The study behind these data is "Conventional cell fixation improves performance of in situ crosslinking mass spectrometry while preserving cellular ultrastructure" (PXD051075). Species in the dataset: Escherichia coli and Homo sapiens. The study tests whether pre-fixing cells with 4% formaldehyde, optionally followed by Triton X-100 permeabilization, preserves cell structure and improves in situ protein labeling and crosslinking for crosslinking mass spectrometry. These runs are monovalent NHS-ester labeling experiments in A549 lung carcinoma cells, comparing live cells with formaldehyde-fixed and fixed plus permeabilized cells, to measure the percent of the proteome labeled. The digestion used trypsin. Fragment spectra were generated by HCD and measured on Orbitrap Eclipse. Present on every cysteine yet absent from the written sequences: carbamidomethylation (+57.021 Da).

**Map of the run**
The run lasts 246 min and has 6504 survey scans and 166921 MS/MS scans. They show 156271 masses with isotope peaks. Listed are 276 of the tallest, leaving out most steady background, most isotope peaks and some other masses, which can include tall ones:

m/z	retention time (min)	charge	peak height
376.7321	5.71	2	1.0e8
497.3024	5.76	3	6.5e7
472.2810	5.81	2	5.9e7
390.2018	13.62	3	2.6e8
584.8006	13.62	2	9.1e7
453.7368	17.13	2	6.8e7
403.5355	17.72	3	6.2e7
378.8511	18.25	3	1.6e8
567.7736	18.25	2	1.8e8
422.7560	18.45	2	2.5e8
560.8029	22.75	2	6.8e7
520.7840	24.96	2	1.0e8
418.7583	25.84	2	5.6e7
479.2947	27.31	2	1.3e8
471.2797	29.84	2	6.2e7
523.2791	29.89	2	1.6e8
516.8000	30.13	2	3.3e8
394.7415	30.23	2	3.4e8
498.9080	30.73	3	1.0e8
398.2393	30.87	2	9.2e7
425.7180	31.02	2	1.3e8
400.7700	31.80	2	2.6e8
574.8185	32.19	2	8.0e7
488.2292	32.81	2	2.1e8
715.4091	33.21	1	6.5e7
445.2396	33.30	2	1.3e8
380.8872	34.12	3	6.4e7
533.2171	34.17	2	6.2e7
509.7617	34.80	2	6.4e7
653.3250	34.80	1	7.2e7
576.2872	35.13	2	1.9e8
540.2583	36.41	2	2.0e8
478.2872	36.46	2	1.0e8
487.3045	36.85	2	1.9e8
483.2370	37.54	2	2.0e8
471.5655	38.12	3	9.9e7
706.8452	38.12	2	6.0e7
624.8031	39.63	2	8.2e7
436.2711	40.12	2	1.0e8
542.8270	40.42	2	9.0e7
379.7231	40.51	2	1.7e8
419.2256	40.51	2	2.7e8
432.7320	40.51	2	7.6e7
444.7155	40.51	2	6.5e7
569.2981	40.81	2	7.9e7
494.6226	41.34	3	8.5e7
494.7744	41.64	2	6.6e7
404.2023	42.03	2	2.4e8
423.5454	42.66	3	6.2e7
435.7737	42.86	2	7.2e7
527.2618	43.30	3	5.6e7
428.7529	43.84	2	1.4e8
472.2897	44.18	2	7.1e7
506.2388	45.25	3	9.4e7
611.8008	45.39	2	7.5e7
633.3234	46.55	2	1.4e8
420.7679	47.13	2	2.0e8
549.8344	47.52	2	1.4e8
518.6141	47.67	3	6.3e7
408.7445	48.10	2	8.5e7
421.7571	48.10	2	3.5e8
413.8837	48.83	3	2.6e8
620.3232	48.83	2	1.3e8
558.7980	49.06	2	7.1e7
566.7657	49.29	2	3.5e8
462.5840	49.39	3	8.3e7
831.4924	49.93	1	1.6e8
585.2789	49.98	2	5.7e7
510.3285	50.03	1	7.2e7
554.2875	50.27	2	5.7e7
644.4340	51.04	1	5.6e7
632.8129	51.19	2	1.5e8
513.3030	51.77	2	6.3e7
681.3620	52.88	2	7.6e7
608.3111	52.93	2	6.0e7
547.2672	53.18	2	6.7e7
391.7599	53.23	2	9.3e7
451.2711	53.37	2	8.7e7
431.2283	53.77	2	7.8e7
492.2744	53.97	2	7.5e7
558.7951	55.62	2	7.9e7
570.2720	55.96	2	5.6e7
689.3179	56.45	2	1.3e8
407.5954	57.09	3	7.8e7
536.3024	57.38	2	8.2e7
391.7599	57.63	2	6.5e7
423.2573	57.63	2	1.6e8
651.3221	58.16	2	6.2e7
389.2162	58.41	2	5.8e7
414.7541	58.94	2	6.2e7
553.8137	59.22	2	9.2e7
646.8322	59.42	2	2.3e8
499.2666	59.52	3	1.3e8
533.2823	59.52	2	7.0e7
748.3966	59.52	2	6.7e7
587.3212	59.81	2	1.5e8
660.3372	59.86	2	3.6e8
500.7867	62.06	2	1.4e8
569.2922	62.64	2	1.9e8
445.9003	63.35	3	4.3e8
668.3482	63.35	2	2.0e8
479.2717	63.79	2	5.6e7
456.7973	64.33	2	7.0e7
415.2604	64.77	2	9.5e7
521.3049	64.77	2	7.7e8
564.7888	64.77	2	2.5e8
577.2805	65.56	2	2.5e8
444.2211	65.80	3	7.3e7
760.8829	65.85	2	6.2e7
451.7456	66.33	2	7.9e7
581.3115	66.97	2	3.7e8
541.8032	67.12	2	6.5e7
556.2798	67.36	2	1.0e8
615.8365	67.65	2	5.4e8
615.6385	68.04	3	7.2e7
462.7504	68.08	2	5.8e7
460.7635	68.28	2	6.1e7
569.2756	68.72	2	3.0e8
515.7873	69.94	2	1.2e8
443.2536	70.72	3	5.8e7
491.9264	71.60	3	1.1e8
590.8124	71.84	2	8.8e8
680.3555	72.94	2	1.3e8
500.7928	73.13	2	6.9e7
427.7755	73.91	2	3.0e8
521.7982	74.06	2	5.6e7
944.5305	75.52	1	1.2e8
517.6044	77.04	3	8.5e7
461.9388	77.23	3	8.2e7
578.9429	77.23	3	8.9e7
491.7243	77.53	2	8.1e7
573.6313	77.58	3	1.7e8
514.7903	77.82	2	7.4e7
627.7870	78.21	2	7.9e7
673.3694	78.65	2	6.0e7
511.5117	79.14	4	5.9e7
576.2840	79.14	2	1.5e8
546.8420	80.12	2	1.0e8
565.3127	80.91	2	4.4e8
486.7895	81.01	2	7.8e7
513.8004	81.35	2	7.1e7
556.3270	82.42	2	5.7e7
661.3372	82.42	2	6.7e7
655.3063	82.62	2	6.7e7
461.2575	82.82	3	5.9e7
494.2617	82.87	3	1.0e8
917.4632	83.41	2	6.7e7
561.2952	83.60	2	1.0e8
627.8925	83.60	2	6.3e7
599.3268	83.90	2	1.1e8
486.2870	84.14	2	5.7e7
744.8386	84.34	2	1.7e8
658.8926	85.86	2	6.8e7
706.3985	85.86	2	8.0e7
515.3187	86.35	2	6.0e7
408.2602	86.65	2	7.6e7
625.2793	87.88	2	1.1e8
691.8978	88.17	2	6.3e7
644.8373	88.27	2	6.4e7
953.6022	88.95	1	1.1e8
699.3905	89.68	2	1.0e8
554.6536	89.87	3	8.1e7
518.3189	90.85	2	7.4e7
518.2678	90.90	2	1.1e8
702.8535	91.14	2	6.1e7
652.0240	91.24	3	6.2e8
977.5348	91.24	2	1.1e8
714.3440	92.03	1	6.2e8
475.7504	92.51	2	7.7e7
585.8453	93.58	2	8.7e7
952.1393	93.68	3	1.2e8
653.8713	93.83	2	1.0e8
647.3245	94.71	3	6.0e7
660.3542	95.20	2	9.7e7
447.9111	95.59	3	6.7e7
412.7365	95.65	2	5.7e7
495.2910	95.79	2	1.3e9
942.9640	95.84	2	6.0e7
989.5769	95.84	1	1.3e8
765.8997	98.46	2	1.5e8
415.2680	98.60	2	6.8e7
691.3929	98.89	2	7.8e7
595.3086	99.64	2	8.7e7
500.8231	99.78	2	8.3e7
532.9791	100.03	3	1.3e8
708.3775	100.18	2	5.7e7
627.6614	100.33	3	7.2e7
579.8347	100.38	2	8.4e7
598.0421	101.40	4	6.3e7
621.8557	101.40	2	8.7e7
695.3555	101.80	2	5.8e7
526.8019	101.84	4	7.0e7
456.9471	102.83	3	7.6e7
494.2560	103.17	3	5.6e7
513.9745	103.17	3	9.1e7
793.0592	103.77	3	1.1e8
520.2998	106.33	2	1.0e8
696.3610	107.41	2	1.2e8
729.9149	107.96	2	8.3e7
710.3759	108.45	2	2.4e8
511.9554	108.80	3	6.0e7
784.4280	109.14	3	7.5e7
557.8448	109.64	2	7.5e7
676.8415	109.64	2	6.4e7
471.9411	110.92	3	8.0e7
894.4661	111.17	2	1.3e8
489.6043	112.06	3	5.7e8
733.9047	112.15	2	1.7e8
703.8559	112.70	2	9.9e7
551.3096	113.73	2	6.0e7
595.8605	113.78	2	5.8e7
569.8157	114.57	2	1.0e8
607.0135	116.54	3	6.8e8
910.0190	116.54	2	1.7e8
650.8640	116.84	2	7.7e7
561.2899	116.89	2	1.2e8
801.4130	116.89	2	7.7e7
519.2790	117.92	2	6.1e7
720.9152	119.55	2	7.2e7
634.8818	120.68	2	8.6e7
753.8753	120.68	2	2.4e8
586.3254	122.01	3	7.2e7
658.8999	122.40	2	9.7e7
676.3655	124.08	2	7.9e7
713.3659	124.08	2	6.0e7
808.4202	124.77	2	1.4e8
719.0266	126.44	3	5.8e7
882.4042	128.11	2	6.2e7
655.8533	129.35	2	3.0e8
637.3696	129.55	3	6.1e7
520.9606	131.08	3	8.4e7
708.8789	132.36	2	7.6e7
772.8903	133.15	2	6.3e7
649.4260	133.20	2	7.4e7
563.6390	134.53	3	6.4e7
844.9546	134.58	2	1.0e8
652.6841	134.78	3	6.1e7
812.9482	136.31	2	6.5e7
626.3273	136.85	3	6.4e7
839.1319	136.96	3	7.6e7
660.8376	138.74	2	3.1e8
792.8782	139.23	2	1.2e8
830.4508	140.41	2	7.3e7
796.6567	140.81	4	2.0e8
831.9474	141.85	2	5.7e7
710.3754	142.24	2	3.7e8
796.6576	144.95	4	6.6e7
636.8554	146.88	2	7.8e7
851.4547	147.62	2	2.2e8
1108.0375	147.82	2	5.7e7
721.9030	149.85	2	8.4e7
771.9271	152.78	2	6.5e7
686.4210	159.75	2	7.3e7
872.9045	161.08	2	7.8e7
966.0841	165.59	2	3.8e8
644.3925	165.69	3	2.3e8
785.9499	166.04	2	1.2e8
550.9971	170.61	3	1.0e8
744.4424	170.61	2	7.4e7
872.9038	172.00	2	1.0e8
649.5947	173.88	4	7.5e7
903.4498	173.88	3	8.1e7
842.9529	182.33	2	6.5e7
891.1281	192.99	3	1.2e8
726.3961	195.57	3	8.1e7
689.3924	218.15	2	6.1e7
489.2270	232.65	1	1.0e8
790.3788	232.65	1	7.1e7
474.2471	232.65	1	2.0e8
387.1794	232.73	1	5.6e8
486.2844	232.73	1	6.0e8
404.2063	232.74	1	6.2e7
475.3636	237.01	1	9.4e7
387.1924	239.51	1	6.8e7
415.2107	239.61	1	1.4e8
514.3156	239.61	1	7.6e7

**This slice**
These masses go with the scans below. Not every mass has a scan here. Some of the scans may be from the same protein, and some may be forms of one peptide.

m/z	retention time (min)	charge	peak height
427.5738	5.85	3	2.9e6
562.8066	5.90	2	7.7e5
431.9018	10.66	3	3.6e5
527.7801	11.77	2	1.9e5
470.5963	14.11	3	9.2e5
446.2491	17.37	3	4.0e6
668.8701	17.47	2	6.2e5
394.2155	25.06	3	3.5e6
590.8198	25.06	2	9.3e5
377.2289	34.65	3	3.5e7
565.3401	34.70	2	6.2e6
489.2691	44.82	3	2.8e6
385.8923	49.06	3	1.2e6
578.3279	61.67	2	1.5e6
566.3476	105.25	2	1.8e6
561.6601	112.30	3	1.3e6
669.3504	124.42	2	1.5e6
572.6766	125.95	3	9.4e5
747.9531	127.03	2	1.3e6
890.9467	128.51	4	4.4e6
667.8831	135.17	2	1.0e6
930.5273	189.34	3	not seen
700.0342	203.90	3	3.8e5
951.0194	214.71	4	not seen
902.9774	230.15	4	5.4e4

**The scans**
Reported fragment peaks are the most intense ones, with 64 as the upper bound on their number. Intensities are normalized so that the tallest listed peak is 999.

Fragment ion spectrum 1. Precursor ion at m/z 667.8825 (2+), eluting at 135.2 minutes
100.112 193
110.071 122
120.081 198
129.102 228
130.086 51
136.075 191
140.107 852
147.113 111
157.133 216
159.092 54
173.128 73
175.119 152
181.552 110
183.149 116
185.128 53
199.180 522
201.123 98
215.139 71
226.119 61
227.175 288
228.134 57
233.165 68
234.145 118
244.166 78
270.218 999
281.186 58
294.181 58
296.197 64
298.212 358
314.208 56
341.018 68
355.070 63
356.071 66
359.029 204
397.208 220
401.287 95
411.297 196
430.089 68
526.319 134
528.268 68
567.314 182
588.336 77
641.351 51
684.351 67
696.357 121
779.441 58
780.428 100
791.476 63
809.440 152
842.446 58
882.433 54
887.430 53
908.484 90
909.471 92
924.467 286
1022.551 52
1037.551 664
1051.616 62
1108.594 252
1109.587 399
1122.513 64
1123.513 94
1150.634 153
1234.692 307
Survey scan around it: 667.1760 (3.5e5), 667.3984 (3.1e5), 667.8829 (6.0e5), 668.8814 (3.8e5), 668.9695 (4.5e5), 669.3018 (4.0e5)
Top hit: K(prop)LLDIEGLYSK
Confidence in the match: 0.90
Close rivals: nothing close
Source protein: Nuclear pore complex protein Nup205 (NUP205, Q92621)
Fragment ions:
270.218 a_2+
1037.551 y_9+
199.180 int. LL-CO
298.212 b_2+
227.175 int. LL
924.467 y_8+
129.102 y_1-H2O+
397.208 y_3+
157.133 a_1+
411.297 b_3+
136.075 Y immonium
567.314 y_5+
1150.634 y_10+
809.440 y_7+
526.319 b_4+
696.357 y_6+
234.145 y_2+
147.113 y_1+
281.186 b_2-NH3+
130.086 y_1-NH3+

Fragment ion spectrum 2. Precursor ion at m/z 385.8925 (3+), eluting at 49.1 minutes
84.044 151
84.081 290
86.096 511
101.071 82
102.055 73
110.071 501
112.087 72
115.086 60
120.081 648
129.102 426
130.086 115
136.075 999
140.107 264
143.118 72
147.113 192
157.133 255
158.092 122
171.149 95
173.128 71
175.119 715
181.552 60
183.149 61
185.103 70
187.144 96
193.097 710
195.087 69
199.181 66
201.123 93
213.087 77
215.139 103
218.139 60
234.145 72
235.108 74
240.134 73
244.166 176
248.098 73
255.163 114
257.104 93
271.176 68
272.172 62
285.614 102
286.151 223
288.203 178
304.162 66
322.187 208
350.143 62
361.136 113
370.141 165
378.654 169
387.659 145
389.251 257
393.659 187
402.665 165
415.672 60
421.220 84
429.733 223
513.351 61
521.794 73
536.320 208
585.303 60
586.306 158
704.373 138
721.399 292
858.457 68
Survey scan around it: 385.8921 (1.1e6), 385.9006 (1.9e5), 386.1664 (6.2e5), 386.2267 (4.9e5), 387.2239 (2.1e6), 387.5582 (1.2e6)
Top hit: LK(prop)HGQFTLR
Confidence in the match: 0.90
Close rivals: nothing close
Source protein: Signal recognition particle subunit SRP54 (SRP54, P61011)
Fragment ions:
175.119 y_1+
120.081 F immonium
86.096 L/I immonium
110.071 H immonium
721.399 y_6+
389.251 y_3+
429.733 y_7++
536.320 y_4+
288.203 y_2+
84.044 Q-NH3 immonium
704.373 y_6-NH3+
158.092 y_1-NH3+
421.220 y_7-NH3++
101.071 Q immonium
521.794 y_8++
112.087 R-NH3 immonium
271.176 y_2-NH3+
858.457 y_7+
218.139 b_3++

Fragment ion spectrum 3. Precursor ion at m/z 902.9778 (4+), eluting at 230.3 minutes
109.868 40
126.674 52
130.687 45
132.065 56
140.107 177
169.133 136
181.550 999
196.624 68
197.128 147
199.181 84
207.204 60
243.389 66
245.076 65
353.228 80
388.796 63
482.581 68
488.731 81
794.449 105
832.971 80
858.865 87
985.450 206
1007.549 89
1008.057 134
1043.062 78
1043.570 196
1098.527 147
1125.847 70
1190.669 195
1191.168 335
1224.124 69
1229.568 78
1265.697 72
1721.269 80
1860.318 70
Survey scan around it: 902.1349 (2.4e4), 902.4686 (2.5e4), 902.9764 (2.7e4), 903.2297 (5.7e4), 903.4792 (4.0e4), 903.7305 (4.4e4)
Top hit: ILDDEAAQELMPVVAGAVFTLTAHLSQAVLTEQK
Confidence in the match: 0.60
Close rivals: other (confidence 0.40)
Source protein: Nuclear pore complex protein Nup205 (NUP205, Q92621), if the peptide is right
Fragment ions:
1191.168 y_23++ 13C
985.450 b_9+
1190.669 y_23++
1098.527 b_10+
1008.057 y_19++ 13C
1007.549 y_19++
199.181 a_2+
1229.568 b_11+
1043.062 y_20++

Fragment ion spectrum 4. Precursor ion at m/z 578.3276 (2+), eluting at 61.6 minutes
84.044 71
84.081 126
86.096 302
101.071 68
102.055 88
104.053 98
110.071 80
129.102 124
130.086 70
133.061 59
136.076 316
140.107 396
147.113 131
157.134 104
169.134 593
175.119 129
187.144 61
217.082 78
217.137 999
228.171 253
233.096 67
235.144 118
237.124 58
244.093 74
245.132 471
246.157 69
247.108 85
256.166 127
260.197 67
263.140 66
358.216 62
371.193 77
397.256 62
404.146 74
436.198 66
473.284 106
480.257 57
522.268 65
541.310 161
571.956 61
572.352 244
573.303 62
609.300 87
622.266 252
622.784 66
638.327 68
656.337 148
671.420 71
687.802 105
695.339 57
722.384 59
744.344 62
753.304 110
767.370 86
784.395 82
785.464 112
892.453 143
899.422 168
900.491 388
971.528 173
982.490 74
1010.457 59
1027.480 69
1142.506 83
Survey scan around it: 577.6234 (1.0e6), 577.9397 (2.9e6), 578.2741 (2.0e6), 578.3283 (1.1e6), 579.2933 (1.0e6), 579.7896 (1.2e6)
Top hit: K(prop)ADNVVNIAR
Confidence in the match: 0.85
Close rivals: other (confidence 0.15)
Source protein: Nuclear pore complex protein Nup205 (NUP205, Q92621)
Fragment ions:
900.491 y_8+
86.096 L/I immonium
228.171 a_2+
572.352 y_5+
971.528 y_9+
175.119 y_1+
256.166 b_2+
785.464 y_7+
473.284 y_4+
157.134 a_1+
371.193 b_3+
671.420 y_6+
246.157 y_2+

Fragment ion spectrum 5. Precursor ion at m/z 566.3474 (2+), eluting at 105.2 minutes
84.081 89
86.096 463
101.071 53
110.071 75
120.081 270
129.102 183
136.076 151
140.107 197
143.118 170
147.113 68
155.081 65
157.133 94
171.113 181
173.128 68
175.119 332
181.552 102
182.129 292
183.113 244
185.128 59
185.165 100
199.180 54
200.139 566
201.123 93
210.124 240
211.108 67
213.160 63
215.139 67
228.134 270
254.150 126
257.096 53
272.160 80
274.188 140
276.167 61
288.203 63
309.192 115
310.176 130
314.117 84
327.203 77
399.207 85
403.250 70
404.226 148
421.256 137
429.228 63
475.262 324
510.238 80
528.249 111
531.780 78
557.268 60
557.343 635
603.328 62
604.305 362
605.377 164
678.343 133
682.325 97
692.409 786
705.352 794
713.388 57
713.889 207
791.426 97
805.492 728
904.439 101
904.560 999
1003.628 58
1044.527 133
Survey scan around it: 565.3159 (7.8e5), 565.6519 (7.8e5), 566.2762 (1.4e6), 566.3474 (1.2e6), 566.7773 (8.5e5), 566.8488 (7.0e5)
Top hit: QVVLSK(prop)FVR
Confidence in the match: 0.90
Close rivals: nothing close
Source protein: Nuclear pore complex protein Nup205 (NUP205, Q92621)
Fragment ions:
904.560 y_7+
692.409 y_5+
805.492 y_6+
557.343 prec-H2O++
200.139 a_2+
86.096 L/I immonium
175.119 y_1+
228.134 b_2+
120.081 F immonium
183.113 int. LS-H2O
210.124 b_2-H2O+
605.377 y_4+
404.226 y_3-NH3+
274.188 y_2+
421.256 y_3+
310.176 b_3-NH3+
254.150 int. SK(prop)-H2O
309.192 b_3-H2O+
185.165 int. VL-CO
201.123 int. LS
272.160 int. SK(prop)
327.203 b_3+
403.250 y_6++
173.128 int. LS-CO
211.108 b_2-NH3+
213.160 int. VL
1003.628 y_8+
101.071 a_1+

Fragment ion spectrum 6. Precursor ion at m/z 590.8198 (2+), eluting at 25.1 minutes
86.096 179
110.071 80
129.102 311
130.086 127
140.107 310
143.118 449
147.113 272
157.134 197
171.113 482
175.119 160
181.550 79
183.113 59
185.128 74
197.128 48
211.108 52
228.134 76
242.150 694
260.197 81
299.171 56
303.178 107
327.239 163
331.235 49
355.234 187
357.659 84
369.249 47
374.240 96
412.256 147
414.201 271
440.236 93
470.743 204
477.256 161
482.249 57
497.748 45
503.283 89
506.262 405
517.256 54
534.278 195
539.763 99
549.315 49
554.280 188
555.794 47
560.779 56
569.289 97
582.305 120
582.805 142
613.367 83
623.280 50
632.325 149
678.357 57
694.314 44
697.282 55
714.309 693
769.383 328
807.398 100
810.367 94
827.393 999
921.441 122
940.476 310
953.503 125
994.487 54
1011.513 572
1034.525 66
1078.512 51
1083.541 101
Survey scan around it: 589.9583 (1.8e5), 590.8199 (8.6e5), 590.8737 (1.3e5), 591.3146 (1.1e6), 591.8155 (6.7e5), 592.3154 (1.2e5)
Top hit: LNK(prop)HEENLK
Confidence in the match: 0.90
Close rivals: nothing close
Source protein: Large ribosomal subunit protein uL29 (RPL35, P42766)
Fragment ions:
769.383 y_6+
129.102 y_1-H2O+
147.113 y_1+
534.278 y_8++
86.096 L/I immonium
477.256 y_7++
632.325 y_5+
412.256 b_3+
582.805 prec-NH3++ 13C
130.086 y_1-NH3+
953.503 y_7+
921.441 b_7+
582.305 prec-NH3++
807.398 b_6+
374.240 y_3+
503.283 y_4+
260.197 y_2+
110.071 H immonium
228.134 b_2+
1034.525 b_8+
678.357 b_5+
211.108 b_2-NH3+
549.315 b_4+

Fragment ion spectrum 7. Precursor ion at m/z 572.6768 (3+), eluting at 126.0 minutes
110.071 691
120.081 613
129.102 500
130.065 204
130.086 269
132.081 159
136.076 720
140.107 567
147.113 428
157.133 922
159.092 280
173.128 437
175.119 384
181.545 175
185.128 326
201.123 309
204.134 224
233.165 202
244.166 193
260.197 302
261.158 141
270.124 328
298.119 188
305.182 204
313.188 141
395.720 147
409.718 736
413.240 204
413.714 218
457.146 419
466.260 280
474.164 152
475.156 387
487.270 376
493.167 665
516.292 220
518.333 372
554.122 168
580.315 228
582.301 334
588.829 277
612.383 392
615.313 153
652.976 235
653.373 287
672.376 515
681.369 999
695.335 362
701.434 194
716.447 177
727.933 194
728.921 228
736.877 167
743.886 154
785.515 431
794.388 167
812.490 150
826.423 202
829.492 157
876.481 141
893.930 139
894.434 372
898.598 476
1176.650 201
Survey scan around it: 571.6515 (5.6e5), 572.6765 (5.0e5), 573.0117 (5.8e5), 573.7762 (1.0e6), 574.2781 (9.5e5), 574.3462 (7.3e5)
Top hit: RQPEAVHLLDK(prop)ILK
Confidence in the match: 0.90
Close rivals: nothing close
Source protein: Nuclear pore complex protein Nup205 (NUP205, Q92621)
Fragment ions:
681.369 b_6+
409.718 b_7++
110.071 H immonium
672.376 b_11++
129.102 y_1-H2O+
898.598 y_7+
785.515 y_6+
147.113 y_1+
518.333 y_8++
582.301 b_5+
260.197 y_2+
653.373 a_6+
466.260 b_8++
130.086 y_1-NH3+
728.921 b_12++
580.315 b_10++
413.240 int. LDK(prop)

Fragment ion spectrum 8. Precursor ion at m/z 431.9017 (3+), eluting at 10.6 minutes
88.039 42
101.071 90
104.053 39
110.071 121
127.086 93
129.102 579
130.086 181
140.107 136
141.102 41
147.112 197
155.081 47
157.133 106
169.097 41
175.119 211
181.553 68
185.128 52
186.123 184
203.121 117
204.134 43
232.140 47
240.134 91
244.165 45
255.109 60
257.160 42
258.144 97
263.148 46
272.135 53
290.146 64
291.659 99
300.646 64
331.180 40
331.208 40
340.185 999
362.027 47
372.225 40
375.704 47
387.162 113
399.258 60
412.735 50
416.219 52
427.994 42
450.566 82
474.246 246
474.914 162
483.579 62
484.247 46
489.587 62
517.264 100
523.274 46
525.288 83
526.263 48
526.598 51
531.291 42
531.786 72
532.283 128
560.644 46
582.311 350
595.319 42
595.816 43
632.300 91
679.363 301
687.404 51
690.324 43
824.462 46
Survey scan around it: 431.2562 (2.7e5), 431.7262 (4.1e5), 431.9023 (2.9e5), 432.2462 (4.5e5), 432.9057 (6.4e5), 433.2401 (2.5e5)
Top hit: NVQQHEK(prop)VQK
Confidence in the match: 0.40
Close rivals: other (confidence 0.60)
Source protein: Nuclear pore complex protein Nup205 (NUP205, Q92621), if the peptide is right
Fragment ions:
129.102 y_1-H2O+
147.112 y_1+
186.123 a_2+
130.086 y_1-NH3+
532.283 y_8-NH3++
110.071 H immonium
258.144 y_2-NH3+
101.071 Q immonium
531.786 y_8-H2O++
687.404 y_5+
412.735 y_6++
824.462 y_6+
257.160 y_2-H2O+

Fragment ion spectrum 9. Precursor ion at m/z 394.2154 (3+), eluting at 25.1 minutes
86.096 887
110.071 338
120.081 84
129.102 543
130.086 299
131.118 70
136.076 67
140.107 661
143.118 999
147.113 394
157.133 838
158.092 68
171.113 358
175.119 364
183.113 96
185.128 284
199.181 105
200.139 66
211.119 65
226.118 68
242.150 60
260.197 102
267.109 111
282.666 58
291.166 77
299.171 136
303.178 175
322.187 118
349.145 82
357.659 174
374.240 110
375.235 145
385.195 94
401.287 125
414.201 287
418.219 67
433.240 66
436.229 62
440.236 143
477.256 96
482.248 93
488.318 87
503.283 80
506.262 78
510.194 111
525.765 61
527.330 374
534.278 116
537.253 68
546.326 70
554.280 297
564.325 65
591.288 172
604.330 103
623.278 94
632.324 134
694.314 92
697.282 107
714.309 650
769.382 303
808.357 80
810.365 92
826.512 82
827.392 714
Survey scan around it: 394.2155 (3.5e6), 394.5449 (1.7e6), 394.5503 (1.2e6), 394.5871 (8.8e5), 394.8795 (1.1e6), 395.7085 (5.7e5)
The same neutral mass as scan 6, at another charge and at about the same time. The peaks in common include that scan's y_1+, y_2+, y_3+, y_4+, y_5+, y_6+, y_7++ and y_8++.
Top hit: LNK(prop)HEENLK
Confidence in the match: 0.90
Close rivals: nothing close
Source protein: Large ribosomal subunit protein uL29 (RPL35, P42766)
Fragment ions:
86.096 L/I immonium
129.102 y_1-H2O+
147.113 y_1+
110.071 H immonium
769.382 y_6+
130.086 y_1-NH3+
632.324 y_5+
534.278 y_8++
510.194 int. HEEN
374.240 y_3+
260.197 y_2+
477.256 y_7++
385.195 y_6++
503.283 y_4+
200.139 a_2+
436.229 int. NK(prop)H
525.765 y_8-NH3++

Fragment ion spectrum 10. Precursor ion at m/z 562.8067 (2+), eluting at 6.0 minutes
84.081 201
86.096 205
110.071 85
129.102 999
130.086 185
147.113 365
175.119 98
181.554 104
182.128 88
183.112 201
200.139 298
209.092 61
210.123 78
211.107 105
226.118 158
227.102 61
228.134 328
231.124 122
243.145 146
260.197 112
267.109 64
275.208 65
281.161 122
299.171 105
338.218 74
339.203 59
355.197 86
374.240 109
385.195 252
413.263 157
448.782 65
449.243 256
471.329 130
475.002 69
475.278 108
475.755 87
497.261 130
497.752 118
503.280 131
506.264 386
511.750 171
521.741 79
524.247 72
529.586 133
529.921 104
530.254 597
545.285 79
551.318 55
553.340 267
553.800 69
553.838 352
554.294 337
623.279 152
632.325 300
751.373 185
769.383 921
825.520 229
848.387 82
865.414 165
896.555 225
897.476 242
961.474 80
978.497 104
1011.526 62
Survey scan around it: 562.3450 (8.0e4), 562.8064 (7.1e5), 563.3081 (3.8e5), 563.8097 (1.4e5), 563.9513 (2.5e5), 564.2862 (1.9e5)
Against scan 9, the neutral mass is about 56.03 Da lighter. The peaks in common include that scan's y_1+, y_2+, y_3+, y_4+, y_5+, y_6+ and y_6++. Shifted by that mass, divided by the ion's charge: scan 9's y_7++ to 449.243, y_8++ to 506.264.
Top hit: LNKHEENLK
Confidence in the match: 0.99
Close rivals: nothing close
Source protein: Large ribosomal subunit protein uL29 (RPL35, P42766)
Fragment ions:
129.102 y_1-H2O+
769.383 y_6+
506.264 y_8++
147.113 y_1+
554.294 prec-NH3++
228.134 b_2+
632.325 y_5+
200.139 a_2+
449.243 y_7++
385.195 y_6++
897.476 y_7+
86.096 L/I immonium
84.081 K-NH3 immonium
130.086 y_1-NH3+
751.373 b_6+
865.414 b_7+
243.145 int. NK
503.280 y_4+
497.261 y_8-H2O++
497.752 y_8-NH3++
260.197 y_2+
374.240 y_3+
475.278 b_4-H2O+
211.107 b_2-NH3+
978.497 b_8+
110.071 H immonium
848.387 b_7-NH3+
961.474 b_8-NH3+
210.123 b_2-H2O+
338.218 b_3-H2O+
524.247 int. KHEE
553.800 prec-H2O++
267.109 int. HE
1011.526 y_8+
339.203 b_3-NH3+

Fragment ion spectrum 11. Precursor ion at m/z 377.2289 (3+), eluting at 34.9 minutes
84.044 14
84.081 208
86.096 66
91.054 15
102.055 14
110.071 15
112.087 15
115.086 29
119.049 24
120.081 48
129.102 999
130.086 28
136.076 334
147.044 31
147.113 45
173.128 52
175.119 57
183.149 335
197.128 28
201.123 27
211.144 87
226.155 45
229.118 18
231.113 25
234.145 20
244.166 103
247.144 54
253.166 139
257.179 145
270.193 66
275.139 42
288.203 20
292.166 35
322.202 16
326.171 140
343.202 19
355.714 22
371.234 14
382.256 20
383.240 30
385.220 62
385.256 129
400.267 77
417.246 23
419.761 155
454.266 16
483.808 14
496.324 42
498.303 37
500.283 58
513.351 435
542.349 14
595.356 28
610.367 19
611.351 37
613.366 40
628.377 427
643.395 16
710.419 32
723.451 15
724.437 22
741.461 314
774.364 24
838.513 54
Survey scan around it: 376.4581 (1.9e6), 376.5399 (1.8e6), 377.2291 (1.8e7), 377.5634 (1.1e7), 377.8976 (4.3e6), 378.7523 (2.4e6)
Top hit: YKPLDLRPK
Confidence in the match: 0.99
Close rivals: nothing close
Source protein: Large ribosomal subunit protein uL29 (RPL35, P42766)
Fragment ions:
129.102 y_1-H2O+
513.351 y_4+
628.377 y_5+
183.149 int. PL-CO
136.076 Y immonium
741.461 y_6+
84.081 K-NH3 immonium
419.761 y_7++
257.179 y_4++
326.171 int. PLD
244.166 y_2+
211.144 int. PL
400.267 y_3+
86.096 L/I immonium
270.193 int. LR
385.220 int. DLR
838.513 y_7+
226.155 y_2-H2O+
147.113 y_1+
275.139 b_2-NH3+
496.324 y_4-NH3+
498.303 int. LDLR
611.351 y_5-NH3+
292.166 b_2+
383.240 y_3-NH3+
595.356 int. PLDLR
130.086 y_1-NH3+
201.123 int. LD-CO
724.437 y_6-NH3+
382.256 y_3-H2O+
610.367 y_5-H2O+
229.118 int. LD
454.266 int. KPLD
723.451 y_6-H2O+
112.087 R-NH3 immonium
371.234 y_6++
483.808 y_8++

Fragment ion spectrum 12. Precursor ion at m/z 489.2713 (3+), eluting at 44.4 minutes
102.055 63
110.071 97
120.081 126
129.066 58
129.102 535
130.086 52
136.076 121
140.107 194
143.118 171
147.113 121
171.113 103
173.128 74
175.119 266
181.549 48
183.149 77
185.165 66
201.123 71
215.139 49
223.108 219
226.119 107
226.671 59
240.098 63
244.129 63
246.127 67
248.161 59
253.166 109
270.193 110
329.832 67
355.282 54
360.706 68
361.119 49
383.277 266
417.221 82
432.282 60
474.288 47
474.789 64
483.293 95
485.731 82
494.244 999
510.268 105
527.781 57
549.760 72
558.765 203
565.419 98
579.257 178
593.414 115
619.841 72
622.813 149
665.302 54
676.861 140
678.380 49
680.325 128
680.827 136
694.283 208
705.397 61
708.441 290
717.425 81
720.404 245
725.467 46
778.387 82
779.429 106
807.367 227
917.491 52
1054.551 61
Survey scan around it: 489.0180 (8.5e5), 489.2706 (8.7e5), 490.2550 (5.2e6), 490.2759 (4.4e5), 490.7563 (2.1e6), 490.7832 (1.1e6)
Top hit: LNK(prop)HEENLK(prop)TK
Confidence in the match: 0.40
Close rivals: other (confidence 0.60)
Source protein: Large ribosomal subunit protein uL29 (RPL35, P42766), if the peptide is right
Fragment ions:
129.102 y_1-H2O+
676.861 y_10++
147.113 y_1+
110.071 H immonium
619.841 y_9++
102.055 E immonium
1054.551 y_8+
432.282 y_3+
248.161 y_2+
527.781 y_8++
917.491 y_7+
130.086 y_1-NH3+

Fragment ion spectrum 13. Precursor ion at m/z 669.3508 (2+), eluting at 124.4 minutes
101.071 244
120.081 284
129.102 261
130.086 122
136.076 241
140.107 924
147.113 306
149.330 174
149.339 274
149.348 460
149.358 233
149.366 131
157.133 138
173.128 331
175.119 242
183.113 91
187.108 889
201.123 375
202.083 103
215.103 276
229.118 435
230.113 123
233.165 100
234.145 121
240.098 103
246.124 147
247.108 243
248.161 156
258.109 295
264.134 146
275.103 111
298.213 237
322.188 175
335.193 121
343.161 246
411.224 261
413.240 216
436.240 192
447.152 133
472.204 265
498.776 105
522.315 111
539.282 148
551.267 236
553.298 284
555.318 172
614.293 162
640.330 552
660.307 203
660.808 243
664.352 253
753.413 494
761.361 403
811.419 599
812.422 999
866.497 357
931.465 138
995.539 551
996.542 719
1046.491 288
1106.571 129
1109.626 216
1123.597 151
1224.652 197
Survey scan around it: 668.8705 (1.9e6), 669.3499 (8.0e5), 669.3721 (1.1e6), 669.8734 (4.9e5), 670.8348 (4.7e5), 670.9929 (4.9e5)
Top hit: DVQELLTQYTK
Confidence in the match: 0.99
Close rivals: nothing close
Source protein: Signal recognition particle subunit SRP54 (SRP54, P61011)
Fragment ions:
187.108 a_2+
640.330 y_5+
995.539 y_8+
753.413 y_6+
866.497 y_7+
147.113 y_1+
553.298 y_9-H2O++
215.103 b_2+
472.204 b_4+
129.102 y_1-H2O+
411.224 y_3+
343.161 b_3+
101.071 Q immonium
136.076 Y immonium
248.161 y_2+
1123.597 y_9+
539.282 y_4+
1106.571 y_9-NH3+
130.086 y_1-NH3+

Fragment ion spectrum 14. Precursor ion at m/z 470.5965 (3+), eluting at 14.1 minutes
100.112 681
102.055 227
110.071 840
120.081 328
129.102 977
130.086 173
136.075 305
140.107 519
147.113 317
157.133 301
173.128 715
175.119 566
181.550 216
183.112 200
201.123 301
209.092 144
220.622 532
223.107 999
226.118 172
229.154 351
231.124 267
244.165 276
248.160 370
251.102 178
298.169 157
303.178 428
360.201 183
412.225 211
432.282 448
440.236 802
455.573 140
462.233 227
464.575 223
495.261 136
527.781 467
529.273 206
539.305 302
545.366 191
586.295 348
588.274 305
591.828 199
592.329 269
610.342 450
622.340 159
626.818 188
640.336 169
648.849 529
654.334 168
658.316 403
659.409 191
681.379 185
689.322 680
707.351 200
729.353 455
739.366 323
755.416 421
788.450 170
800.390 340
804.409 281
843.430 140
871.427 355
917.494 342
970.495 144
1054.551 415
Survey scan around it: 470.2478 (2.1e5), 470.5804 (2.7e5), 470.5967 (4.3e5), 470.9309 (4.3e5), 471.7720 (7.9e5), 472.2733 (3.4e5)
Compared with scan 6, the neutral mass is about 229.14 Da heavier. Recurring here: scan 6's y_1+. Moved by the same mass, divided by the ion's charge: that scan's y_7++ to 591.828 (y_9++ here), y_8++ to 648.849 (y_10++ here).
Top hit: LNKHEENLK(prop)TK
Confidence in the match: 0.90
Close rivals: nothing close
Source protein: Large ribosomal subunit protein uL29 (RPL35, P42766)
Fragment ions:
129.102 y_1-H2O+
110.071 H immonium
648.849 y_10++
527.781 y_8++
432.282 y_3+
1054.551 y_8+
248.160 y_2+
917.494 y_7+
147.113 y_1+
592.329 y_9++ 13C
102.055 E immonium
591.828 y_9++
545.366 y_4+
659.409 y_5+
130.086 y_1-NH3+
788.450 y_6+
640.336 y_10-NH3++

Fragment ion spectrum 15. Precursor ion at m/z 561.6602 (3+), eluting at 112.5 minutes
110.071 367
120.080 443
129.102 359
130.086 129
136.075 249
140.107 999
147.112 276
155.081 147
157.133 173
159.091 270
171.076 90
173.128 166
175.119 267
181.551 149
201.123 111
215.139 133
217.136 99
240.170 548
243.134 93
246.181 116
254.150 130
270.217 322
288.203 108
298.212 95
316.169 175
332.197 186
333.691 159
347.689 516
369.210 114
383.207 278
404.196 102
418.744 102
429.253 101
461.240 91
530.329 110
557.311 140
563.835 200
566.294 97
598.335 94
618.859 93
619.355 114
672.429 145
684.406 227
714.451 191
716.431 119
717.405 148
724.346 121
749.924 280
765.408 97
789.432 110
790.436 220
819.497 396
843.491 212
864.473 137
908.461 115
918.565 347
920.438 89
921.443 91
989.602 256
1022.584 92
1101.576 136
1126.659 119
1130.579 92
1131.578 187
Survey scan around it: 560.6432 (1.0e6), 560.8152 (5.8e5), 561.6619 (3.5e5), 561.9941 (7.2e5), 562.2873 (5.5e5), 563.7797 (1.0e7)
Top hit: K(prop)MIQHAVFK(prop)ELVK
Confidence in the match: 0.75
Close rivals: (prop)-KMIQHAVFK(prop)ELVK (confidence 0.15)
Too few site-determining ions to place the modification firmly.
Source protein: Signal recognition particle subunit SRP54 (SRP54, P61011)
Fragment ions for the first candidate:
347.689 b_5++
120.080 F immonium
819.497 y_6+
110.071 H immonium
129.102 y_1-H2O+
918.565 y_7+
749.924 y_12++
383.207 b_6++
147.112 y_1+
989.602 y_8+
684.406 y_11++
563.835 y_9++
332.197 int. FK(prop)
316.169 b_2+
157.133 a_1+
672.429 y_5+
557.311 b_4+
864.473 b_7+
215.139 int. EL-CO
130.086 y_1-NH3+
1126.659 y_9+
246.181 y_2+
619.355 y_10-NH3++
429.253 b_3+
765.408 b_6+
598.335 b_9++
243.134 int. EL
618.859 y_10-H2O++
461.240 int. FK(prop)E

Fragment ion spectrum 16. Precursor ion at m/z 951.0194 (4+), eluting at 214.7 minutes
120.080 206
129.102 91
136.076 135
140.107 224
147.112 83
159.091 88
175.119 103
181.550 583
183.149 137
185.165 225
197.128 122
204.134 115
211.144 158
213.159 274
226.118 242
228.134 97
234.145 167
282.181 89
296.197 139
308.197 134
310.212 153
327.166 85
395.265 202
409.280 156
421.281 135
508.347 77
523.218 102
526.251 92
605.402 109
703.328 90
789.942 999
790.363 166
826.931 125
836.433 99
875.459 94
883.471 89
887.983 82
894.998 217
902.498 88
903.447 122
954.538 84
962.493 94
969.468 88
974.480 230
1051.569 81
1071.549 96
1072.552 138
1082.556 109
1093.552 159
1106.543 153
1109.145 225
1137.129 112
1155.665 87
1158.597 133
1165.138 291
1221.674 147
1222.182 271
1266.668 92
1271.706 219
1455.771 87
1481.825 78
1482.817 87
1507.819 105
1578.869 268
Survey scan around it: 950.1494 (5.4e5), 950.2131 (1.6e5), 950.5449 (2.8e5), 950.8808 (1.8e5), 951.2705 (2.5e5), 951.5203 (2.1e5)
Top hit: VLVDSLVEDDRTLQSLLTPQPPLLK(prop)ALYTYESK
Confidence in the match: 0.40
Close rivals: other (confidence 0.60)
Source protein: Nuclear pore complex protein Nup205 (NUP205, Q92621), if the peptide is right
Fragment ions:
789.942 y_13++
1165.138 y_20-NH3++
213.159 b_2+
1222.182 y_21-NH3++ 13C
1578.869 y_13+
974.480 y_8+
185.165 a_2+
234.145 y_2+
790.363 y_6+
1221.674 y_21-NH3++
421.281 int. PPLL
136.076 Y immonium
308.197 int. PPL
1158.597 y_9+
826.931 b_15-H2O++
903.447 y_7+
605.402 int. PPLLK(prop)
526.251 y_4+
129.102 y_1-H2O+
883.471 b_16-H2O++
902.498 y_15++
1455.771 b_13+
1482.817 y_12+ 13C
327.166 int. TPQ
147.112 y_1+
1481.825 y_12+
508.347 int. PLLK(prop)

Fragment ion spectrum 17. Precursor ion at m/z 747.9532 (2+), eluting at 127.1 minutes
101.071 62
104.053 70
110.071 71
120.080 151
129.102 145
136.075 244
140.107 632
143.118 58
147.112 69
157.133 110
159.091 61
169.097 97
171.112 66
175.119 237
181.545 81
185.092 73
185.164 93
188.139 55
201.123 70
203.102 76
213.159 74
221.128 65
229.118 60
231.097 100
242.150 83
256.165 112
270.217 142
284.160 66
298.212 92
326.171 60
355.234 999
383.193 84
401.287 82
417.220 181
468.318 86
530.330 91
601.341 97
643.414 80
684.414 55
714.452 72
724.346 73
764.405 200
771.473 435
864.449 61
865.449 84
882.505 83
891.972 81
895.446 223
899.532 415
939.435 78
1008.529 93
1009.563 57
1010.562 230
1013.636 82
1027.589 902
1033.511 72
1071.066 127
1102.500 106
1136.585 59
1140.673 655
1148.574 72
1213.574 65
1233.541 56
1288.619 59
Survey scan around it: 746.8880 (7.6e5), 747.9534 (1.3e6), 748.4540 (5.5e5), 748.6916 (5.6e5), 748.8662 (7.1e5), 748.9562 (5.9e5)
Top hit: VAK(prop)IQQGALELLR
Confidence in the match: 0.90
Close rivals: nothing close
Source protein: Nuclear pore complex protein Nup205 (NUP205, Q92621)
Fragment ions:
355.234 b_3+
1027.589 y_9+
1140.673 y_10+
771.473 y_7+
899.532 y_8+
175.119 y_1+
1010.562 y_9-NH3+
270.217 int. K(prop)I-CO
256.165 int. AK(prop)
298.212 int. K(prop)I
530.330 y_4+
468.318 b_4+
882.505 y_8-NH3+
242.150 int. IQ
401.287 y_3+
643.414 y_5+
714.452 y_6+
171.112 b_2+
101.071 Q immonium
143.118 a_2+

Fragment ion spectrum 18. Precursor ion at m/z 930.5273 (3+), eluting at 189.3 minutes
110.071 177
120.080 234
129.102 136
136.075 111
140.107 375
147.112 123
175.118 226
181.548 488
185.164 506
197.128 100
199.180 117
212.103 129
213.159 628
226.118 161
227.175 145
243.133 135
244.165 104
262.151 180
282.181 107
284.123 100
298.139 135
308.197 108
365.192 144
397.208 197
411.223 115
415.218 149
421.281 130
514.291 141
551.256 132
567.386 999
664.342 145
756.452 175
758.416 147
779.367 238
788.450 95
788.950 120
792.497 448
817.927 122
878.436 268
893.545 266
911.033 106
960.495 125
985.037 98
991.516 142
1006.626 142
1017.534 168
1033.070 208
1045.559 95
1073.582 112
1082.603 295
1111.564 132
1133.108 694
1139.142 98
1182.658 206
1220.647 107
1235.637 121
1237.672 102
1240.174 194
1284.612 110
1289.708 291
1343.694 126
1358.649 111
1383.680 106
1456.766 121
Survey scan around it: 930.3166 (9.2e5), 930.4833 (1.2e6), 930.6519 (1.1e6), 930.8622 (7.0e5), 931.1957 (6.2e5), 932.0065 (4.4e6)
Top hit: VLVDSLVEDDRTLQSLLTPQPPLLK
Confidence in the match: 0.90
Close rivals: nothing close
Source protein: Nuclear pore complex protein Nup205 (NUP205, Q92621)
Fragment ions:
567.386 y_5+
213.159 b_2+
185.164 a_2+
792.497 y_7+
893.545 y_8+
415.218 int. LVDS
1006.626 y_9+
514.291 b_5+
129.102 y_1-H2O+
421.281 int. PPLL
147.112 y_1+
1073.582 y_19-NH3++
308.197 int. PPL

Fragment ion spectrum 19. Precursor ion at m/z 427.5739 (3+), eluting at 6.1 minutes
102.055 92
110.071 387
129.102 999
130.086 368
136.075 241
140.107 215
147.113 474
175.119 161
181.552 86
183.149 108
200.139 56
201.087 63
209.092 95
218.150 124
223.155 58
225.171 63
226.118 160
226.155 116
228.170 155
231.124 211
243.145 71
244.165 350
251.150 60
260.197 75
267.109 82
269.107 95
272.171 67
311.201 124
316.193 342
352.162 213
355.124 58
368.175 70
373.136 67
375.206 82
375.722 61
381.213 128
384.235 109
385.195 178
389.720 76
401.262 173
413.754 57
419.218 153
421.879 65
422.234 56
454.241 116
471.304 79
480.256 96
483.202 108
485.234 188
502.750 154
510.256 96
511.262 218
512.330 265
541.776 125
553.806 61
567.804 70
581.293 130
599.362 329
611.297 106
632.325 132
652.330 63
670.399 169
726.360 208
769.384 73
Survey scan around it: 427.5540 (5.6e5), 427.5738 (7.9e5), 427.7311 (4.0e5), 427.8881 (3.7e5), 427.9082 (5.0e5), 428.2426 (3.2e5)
Relative to scan 10, this peptide measures about 156.10 Da heavier. The peaks in common include scan 10's y_1+, y_2+, y_5+, y_6+ and y_6++. Moved by the same mass: that scan's b_2+ to 384.235 (b_3+ here).
Top hit: RLNKHEENLK
Confidence in the match: 0.99
Close rivals: nothing close
Source protein: Large ribosomal subunit protein uL29 (RPL35, P42766)
Fragment ions:
129.102 y_1-H2O+
147.113 y_1+
110.071 H immonium
130.086 y_1-NH3+
316.193 b_5-H2O++
512.330 b_4+
511.262 b_8++
385.195 y_6++
502.750 b_8-NH3++
632.325 y_5+
454.241 b_7++
384.235 b_3+
102.055 E immonium
389.720 b_6++
260.197 y_2+
769.384 y_6+
567.804 b_9++
373.136 int. EEN
553.806 y_9-H2O++
355.124 int. EEN-H2O
Further peaks fit a co-eluting peptide: KDVHMPK (2+), giving y_2+ 244.165, y_3+ 375.206, b_4+ 480.256, b_5+ 611.297, y_6+ 726.360

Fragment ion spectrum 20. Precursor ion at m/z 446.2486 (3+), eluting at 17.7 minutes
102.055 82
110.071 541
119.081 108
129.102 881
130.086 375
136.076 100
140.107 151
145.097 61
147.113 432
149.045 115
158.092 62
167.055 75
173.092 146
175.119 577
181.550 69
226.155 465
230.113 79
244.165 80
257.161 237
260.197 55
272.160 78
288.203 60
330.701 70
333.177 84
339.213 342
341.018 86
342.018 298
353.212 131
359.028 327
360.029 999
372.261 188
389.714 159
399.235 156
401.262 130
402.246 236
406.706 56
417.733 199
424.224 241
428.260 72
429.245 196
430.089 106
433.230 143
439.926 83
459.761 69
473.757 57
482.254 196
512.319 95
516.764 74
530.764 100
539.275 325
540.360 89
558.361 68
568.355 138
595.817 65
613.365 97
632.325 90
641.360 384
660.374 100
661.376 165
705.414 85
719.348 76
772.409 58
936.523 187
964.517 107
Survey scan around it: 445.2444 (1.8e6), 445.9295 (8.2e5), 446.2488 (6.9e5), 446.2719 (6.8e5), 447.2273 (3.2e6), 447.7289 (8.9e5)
Relative to scan 19, this peptide measures about 56.02 Da heavier. Shared peaks include scan 19's y_1+, y_2+ and y_5+. Shifted by that mass, divided by the ion's charge: that scan's b_4+ to 568.355, b_6++ to 417.733, b_7++ to 482.254, b_8++ to 539.275, b_9++ to 595.817.
Top hit: RLNK(prop)HEENLK
Confidence in the match: 0.85
Close rivals: other (confidence 0.15)
Source protein: Large ribosomal subunit protein uL29 (RPL35, P42766)
Fragment ions:
129.102 y_1-H2O+
110.071 H immonium
147.113 y_1+
130.086 y_1-NH3+
539.275 b_8++
417.733 b_6++
482.254 b_7++
568.355 b_4+
353.212 b_5++
530.764 b_8-NH3++
632.325 y_5+
540.360 a_4+
705.414 b_5+
102.055 E immonium
595.817 b_9++
260.197 y_2+

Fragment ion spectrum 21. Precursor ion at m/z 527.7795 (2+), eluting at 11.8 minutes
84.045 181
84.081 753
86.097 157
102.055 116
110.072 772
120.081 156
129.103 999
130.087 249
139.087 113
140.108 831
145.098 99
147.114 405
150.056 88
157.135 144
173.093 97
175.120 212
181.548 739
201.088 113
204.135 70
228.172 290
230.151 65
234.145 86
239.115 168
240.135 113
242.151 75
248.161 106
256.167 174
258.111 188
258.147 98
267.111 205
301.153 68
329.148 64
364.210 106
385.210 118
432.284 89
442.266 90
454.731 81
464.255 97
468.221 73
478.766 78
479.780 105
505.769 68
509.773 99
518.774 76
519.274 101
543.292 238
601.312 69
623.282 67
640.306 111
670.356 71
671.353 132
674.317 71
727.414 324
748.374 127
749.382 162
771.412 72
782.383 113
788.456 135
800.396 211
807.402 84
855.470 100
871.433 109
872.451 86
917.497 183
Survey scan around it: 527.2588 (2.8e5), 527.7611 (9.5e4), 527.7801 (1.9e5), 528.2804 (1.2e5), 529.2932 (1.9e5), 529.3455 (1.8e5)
Relative to scan 14, the neutral mass is about 355.22 Da lighter. Shared peaks include that scan's y_1+, y_2+, y_3+, y_6+ and y_7+.
Top hit: HEENLK(prop)TK
Confidence in the match: 0.90
Close rivals: nothing close
Source protein: Large ribosomal subunit protein uL29 (RPL35, P42766)
Fragment ions:
129.103 y_1-H2O+
110.072 H immonium
84.081 K-NH3 immonium
147.114 y_1+
130.087 y_1-NH3+
267.111 b_2+
917.497 y_7+
84.045 E-H2O immonium
239.115 a_2+
86.097 L/I immonium
788.456 y_6+
102.055 E immonium
248.161 y_2+
519.274 prec-NH3++
432.284 y_3+
807.402 b_6+
454.731 b_7++
518.774 prec-H2O++
623.282 b_5+
230.151 y_2-H2O+

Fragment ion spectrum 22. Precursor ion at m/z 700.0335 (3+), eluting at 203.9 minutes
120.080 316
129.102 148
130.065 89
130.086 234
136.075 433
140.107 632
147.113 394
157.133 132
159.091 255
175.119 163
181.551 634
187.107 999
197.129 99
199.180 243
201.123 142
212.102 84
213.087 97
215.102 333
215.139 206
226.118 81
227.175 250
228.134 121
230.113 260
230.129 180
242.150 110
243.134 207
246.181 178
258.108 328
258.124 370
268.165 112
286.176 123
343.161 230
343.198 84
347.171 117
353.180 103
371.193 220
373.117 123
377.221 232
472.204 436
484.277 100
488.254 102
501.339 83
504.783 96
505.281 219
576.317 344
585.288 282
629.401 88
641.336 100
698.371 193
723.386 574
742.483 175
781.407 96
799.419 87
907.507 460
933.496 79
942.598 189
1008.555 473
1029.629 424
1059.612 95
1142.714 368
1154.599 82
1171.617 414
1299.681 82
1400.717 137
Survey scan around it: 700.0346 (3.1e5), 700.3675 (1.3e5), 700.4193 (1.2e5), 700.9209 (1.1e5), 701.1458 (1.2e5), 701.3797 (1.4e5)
Against scan 13, this peptide measures about 760.39 Da heavier. The peaks in common include scan 13's b_2+, b_3+, b_4+ and y_1+. Shifted by that mass: scan 13's y_2+ to 1008.555 (y_8+ here), y_3+ to 1171.617 (y_9+ here), y_4+ to 1299.681 (y_10+ here), y_5+ to 1400.717 (y_11+ here).
Top hit: DVQELLTQYTK(prop)FAQMVK
Confidence in the match: 0.90
Close rivals: nothing close
Source protein: Signal recognition particle subunit SRP54 (SRP54, P61011)
Fragment ions:
187.107 a_2+
723.386 y_6+
1008.555 y_8+
907.507 y_7+
472.204 b_4+
136.075 Y immonium
1171.617 y_9+
147.113 y_1+
576.317 y_5+
215.102 b_2+
258.108 int. QE
120.080 F immonium
585.288 b_5+
230.113 int. TQ
227.175 int. LL
199.180 int. LL-CO
130.086 y_1-NH3+
377.221 y_3+
343.161 b_3+
371.193 int. QEL
505.281 y_4+
243.134 int. EL
215.139 int. LT
698.371 b_6+
246.181 y_2+
129.102 y_1-H2O+
1400.717 y_11+
286.176 int. TK(prop)
228.134 int. VQ
347.171 int. FAQ
268.165 int. TK(prop)-H2O
353.180 int. QEL-H2O
488.254 y_4-NH3+
641.336 y_10-H2O++
484.277 int. QELL
197.129 int. LT-H2O
504.783 y_8++
781.407 b_7-H2O+
799.419 b_7+
212.102 int. TQ-H2O
343.198 int. LTQ
1299.681 y_10+
1154.599 y_9-NH3+
933.496 y_15-H2O++

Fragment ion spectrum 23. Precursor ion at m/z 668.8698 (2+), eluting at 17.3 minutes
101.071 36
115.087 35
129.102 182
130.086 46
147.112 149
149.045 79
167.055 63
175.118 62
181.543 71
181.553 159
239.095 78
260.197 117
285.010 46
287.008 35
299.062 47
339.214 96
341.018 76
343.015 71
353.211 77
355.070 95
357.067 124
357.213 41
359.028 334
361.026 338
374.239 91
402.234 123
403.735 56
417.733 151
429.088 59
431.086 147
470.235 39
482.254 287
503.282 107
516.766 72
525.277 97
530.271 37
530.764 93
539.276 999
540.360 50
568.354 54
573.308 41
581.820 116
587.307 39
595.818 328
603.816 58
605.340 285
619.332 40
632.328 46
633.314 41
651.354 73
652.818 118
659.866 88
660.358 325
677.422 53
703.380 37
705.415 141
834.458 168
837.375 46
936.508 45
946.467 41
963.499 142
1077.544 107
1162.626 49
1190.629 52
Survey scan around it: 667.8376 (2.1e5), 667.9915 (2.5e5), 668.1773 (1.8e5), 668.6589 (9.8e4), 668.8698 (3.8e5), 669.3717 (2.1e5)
Same neutral mass as scan 20, at another charge and at about the same time. Shared peaks include scan 20's b_5++, b_6++, b_7++, b_8++, b_9++, y_1+, y_2+ and y_5+.
Top hit: RLNK(prop)HEENLK
Confidence in the match: 0.85
Close rivals: other (confidence 0.15)
Source protein: Large ribosomal subunit protein uL29 (RPL35, P42766)
Fragment ions:
539.276 b_8++
595.818 b_9++
660.358 prec-NH3++
482.254 b_7++
129.102 y_1-H2O+
834.458 b_6+
417.733 b_6++
147.112 y_1+
963.499 b_7+
705.415 b_5+
260.197 y_2+
581.820 y_9-H2O++
1077.544 b_8+
503.282 y_4+
525.277 y_8-H2O++
530.764 b_8-NH3++
374.239 y_3+
659.866 prec-H2O++
353.211 b_5++
568.354 b_4+
677.422 a_5+
1190.629 b_9+
540.360 a_4+
1162.626 y_9-H2O+
632.328 y_5+
130.086 y_1-NH3+
357.213 y_3-NH3+
946.467 b_7-NH3+
587.307 b_9-NH3++
530.271 b_8-H2O++

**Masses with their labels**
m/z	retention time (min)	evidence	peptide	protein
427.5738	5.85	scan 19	RLNKHEENLK	RPL35
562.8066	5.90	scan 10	LNKHEENLK	RPL35
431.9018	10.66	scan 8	NVQQHEK(prop)VQK (only a guess)	NUP205, if the peptide is right
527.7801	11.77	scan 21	HEENLK(prop)TK	RPL35
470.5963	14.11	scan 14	LNKHEENLK(prop)TK	RPL35
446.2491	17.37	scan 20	RLNK(prop)HEENLK	RPL35
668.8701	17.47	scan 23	RLNK(prop)HEENLK	RPL35
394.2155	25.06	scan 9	LNK(prop)HEENLK	RPL35
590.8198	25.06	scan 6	LNK(prop)HEENLK	RPL35
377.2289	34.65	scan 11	YKPLDLRPK	RPL35
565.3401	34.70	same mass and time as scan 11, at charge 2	YKPLDLRPK	RPL35
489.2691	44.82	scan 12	LNK(prop)HEENLK(prop)TK (only a guess)	RPL35, if the peptide is right
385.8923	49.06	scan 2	LK(prop)HGQFTLR	SRP54
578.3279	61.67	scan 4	K(prop)ADNVVNIAR	NUP205
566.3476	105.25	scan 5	QVVLSK(prop)FVR	NUP205
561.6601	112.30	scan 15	K(prop)MIQHAVFK(prop)ELVK (site uncertain)	SRP54
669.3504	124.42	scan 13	DVQELLTQYTK	SRP54
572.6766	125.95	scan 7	RQPEAVHLLDK(prop)ILK	NUP205
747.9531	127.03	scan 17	VAK(prop)IQQGALELLR	NUP205
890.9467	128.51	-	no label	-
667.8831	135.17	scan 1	K(prop)LLDIEGLYSK	NUP205
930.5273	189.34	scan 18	VLVDSLVEDDRTLQSLLTPQPPLLK	NUP205
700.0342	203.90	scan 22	DVQELLTQYTK(prop)FAQMVK	SRP54
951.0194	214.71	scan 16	VLVDSLVEDDRTLQSLLTPQPPLLK(prop)ALYTYESK (only a guess)	NUP205, if the peptide is right
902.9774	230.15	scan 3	ILDDEAAQELMPVVAGAVFTLTAHLSQAVLTEQK (uncertain)	NUP205, if the peptide is right

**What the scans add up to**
- Scans 1, 4, 5, 7, 17 and 18: 6 peptides of Nuclear pore complex protein Nup205 (NUP205, Q92621). These scans cover residues 31-44, 491-499, 892-901, 1524-1548, 1563-1575 and 1978-1988 of its 2012 residues. Scans 3, 8 and 16 may belong here too.
- Scans 2, 13, 15 and 22: 4 peptides of Signal recognition particle subunit SRP54 (SRP54, P61011). These scans cover residues 73-85, 322-330 and 416-432 of its 504 residues.
- Scans 6, 9, 10, 11, 14, 19, 20, 21 and 23: 5 peptides of Large ribosomal subunit protein uL29 (RPL35, P42766). These scans cover residues 78-86 and 94-105 of its 123 residues. Scan 12 may belong here too.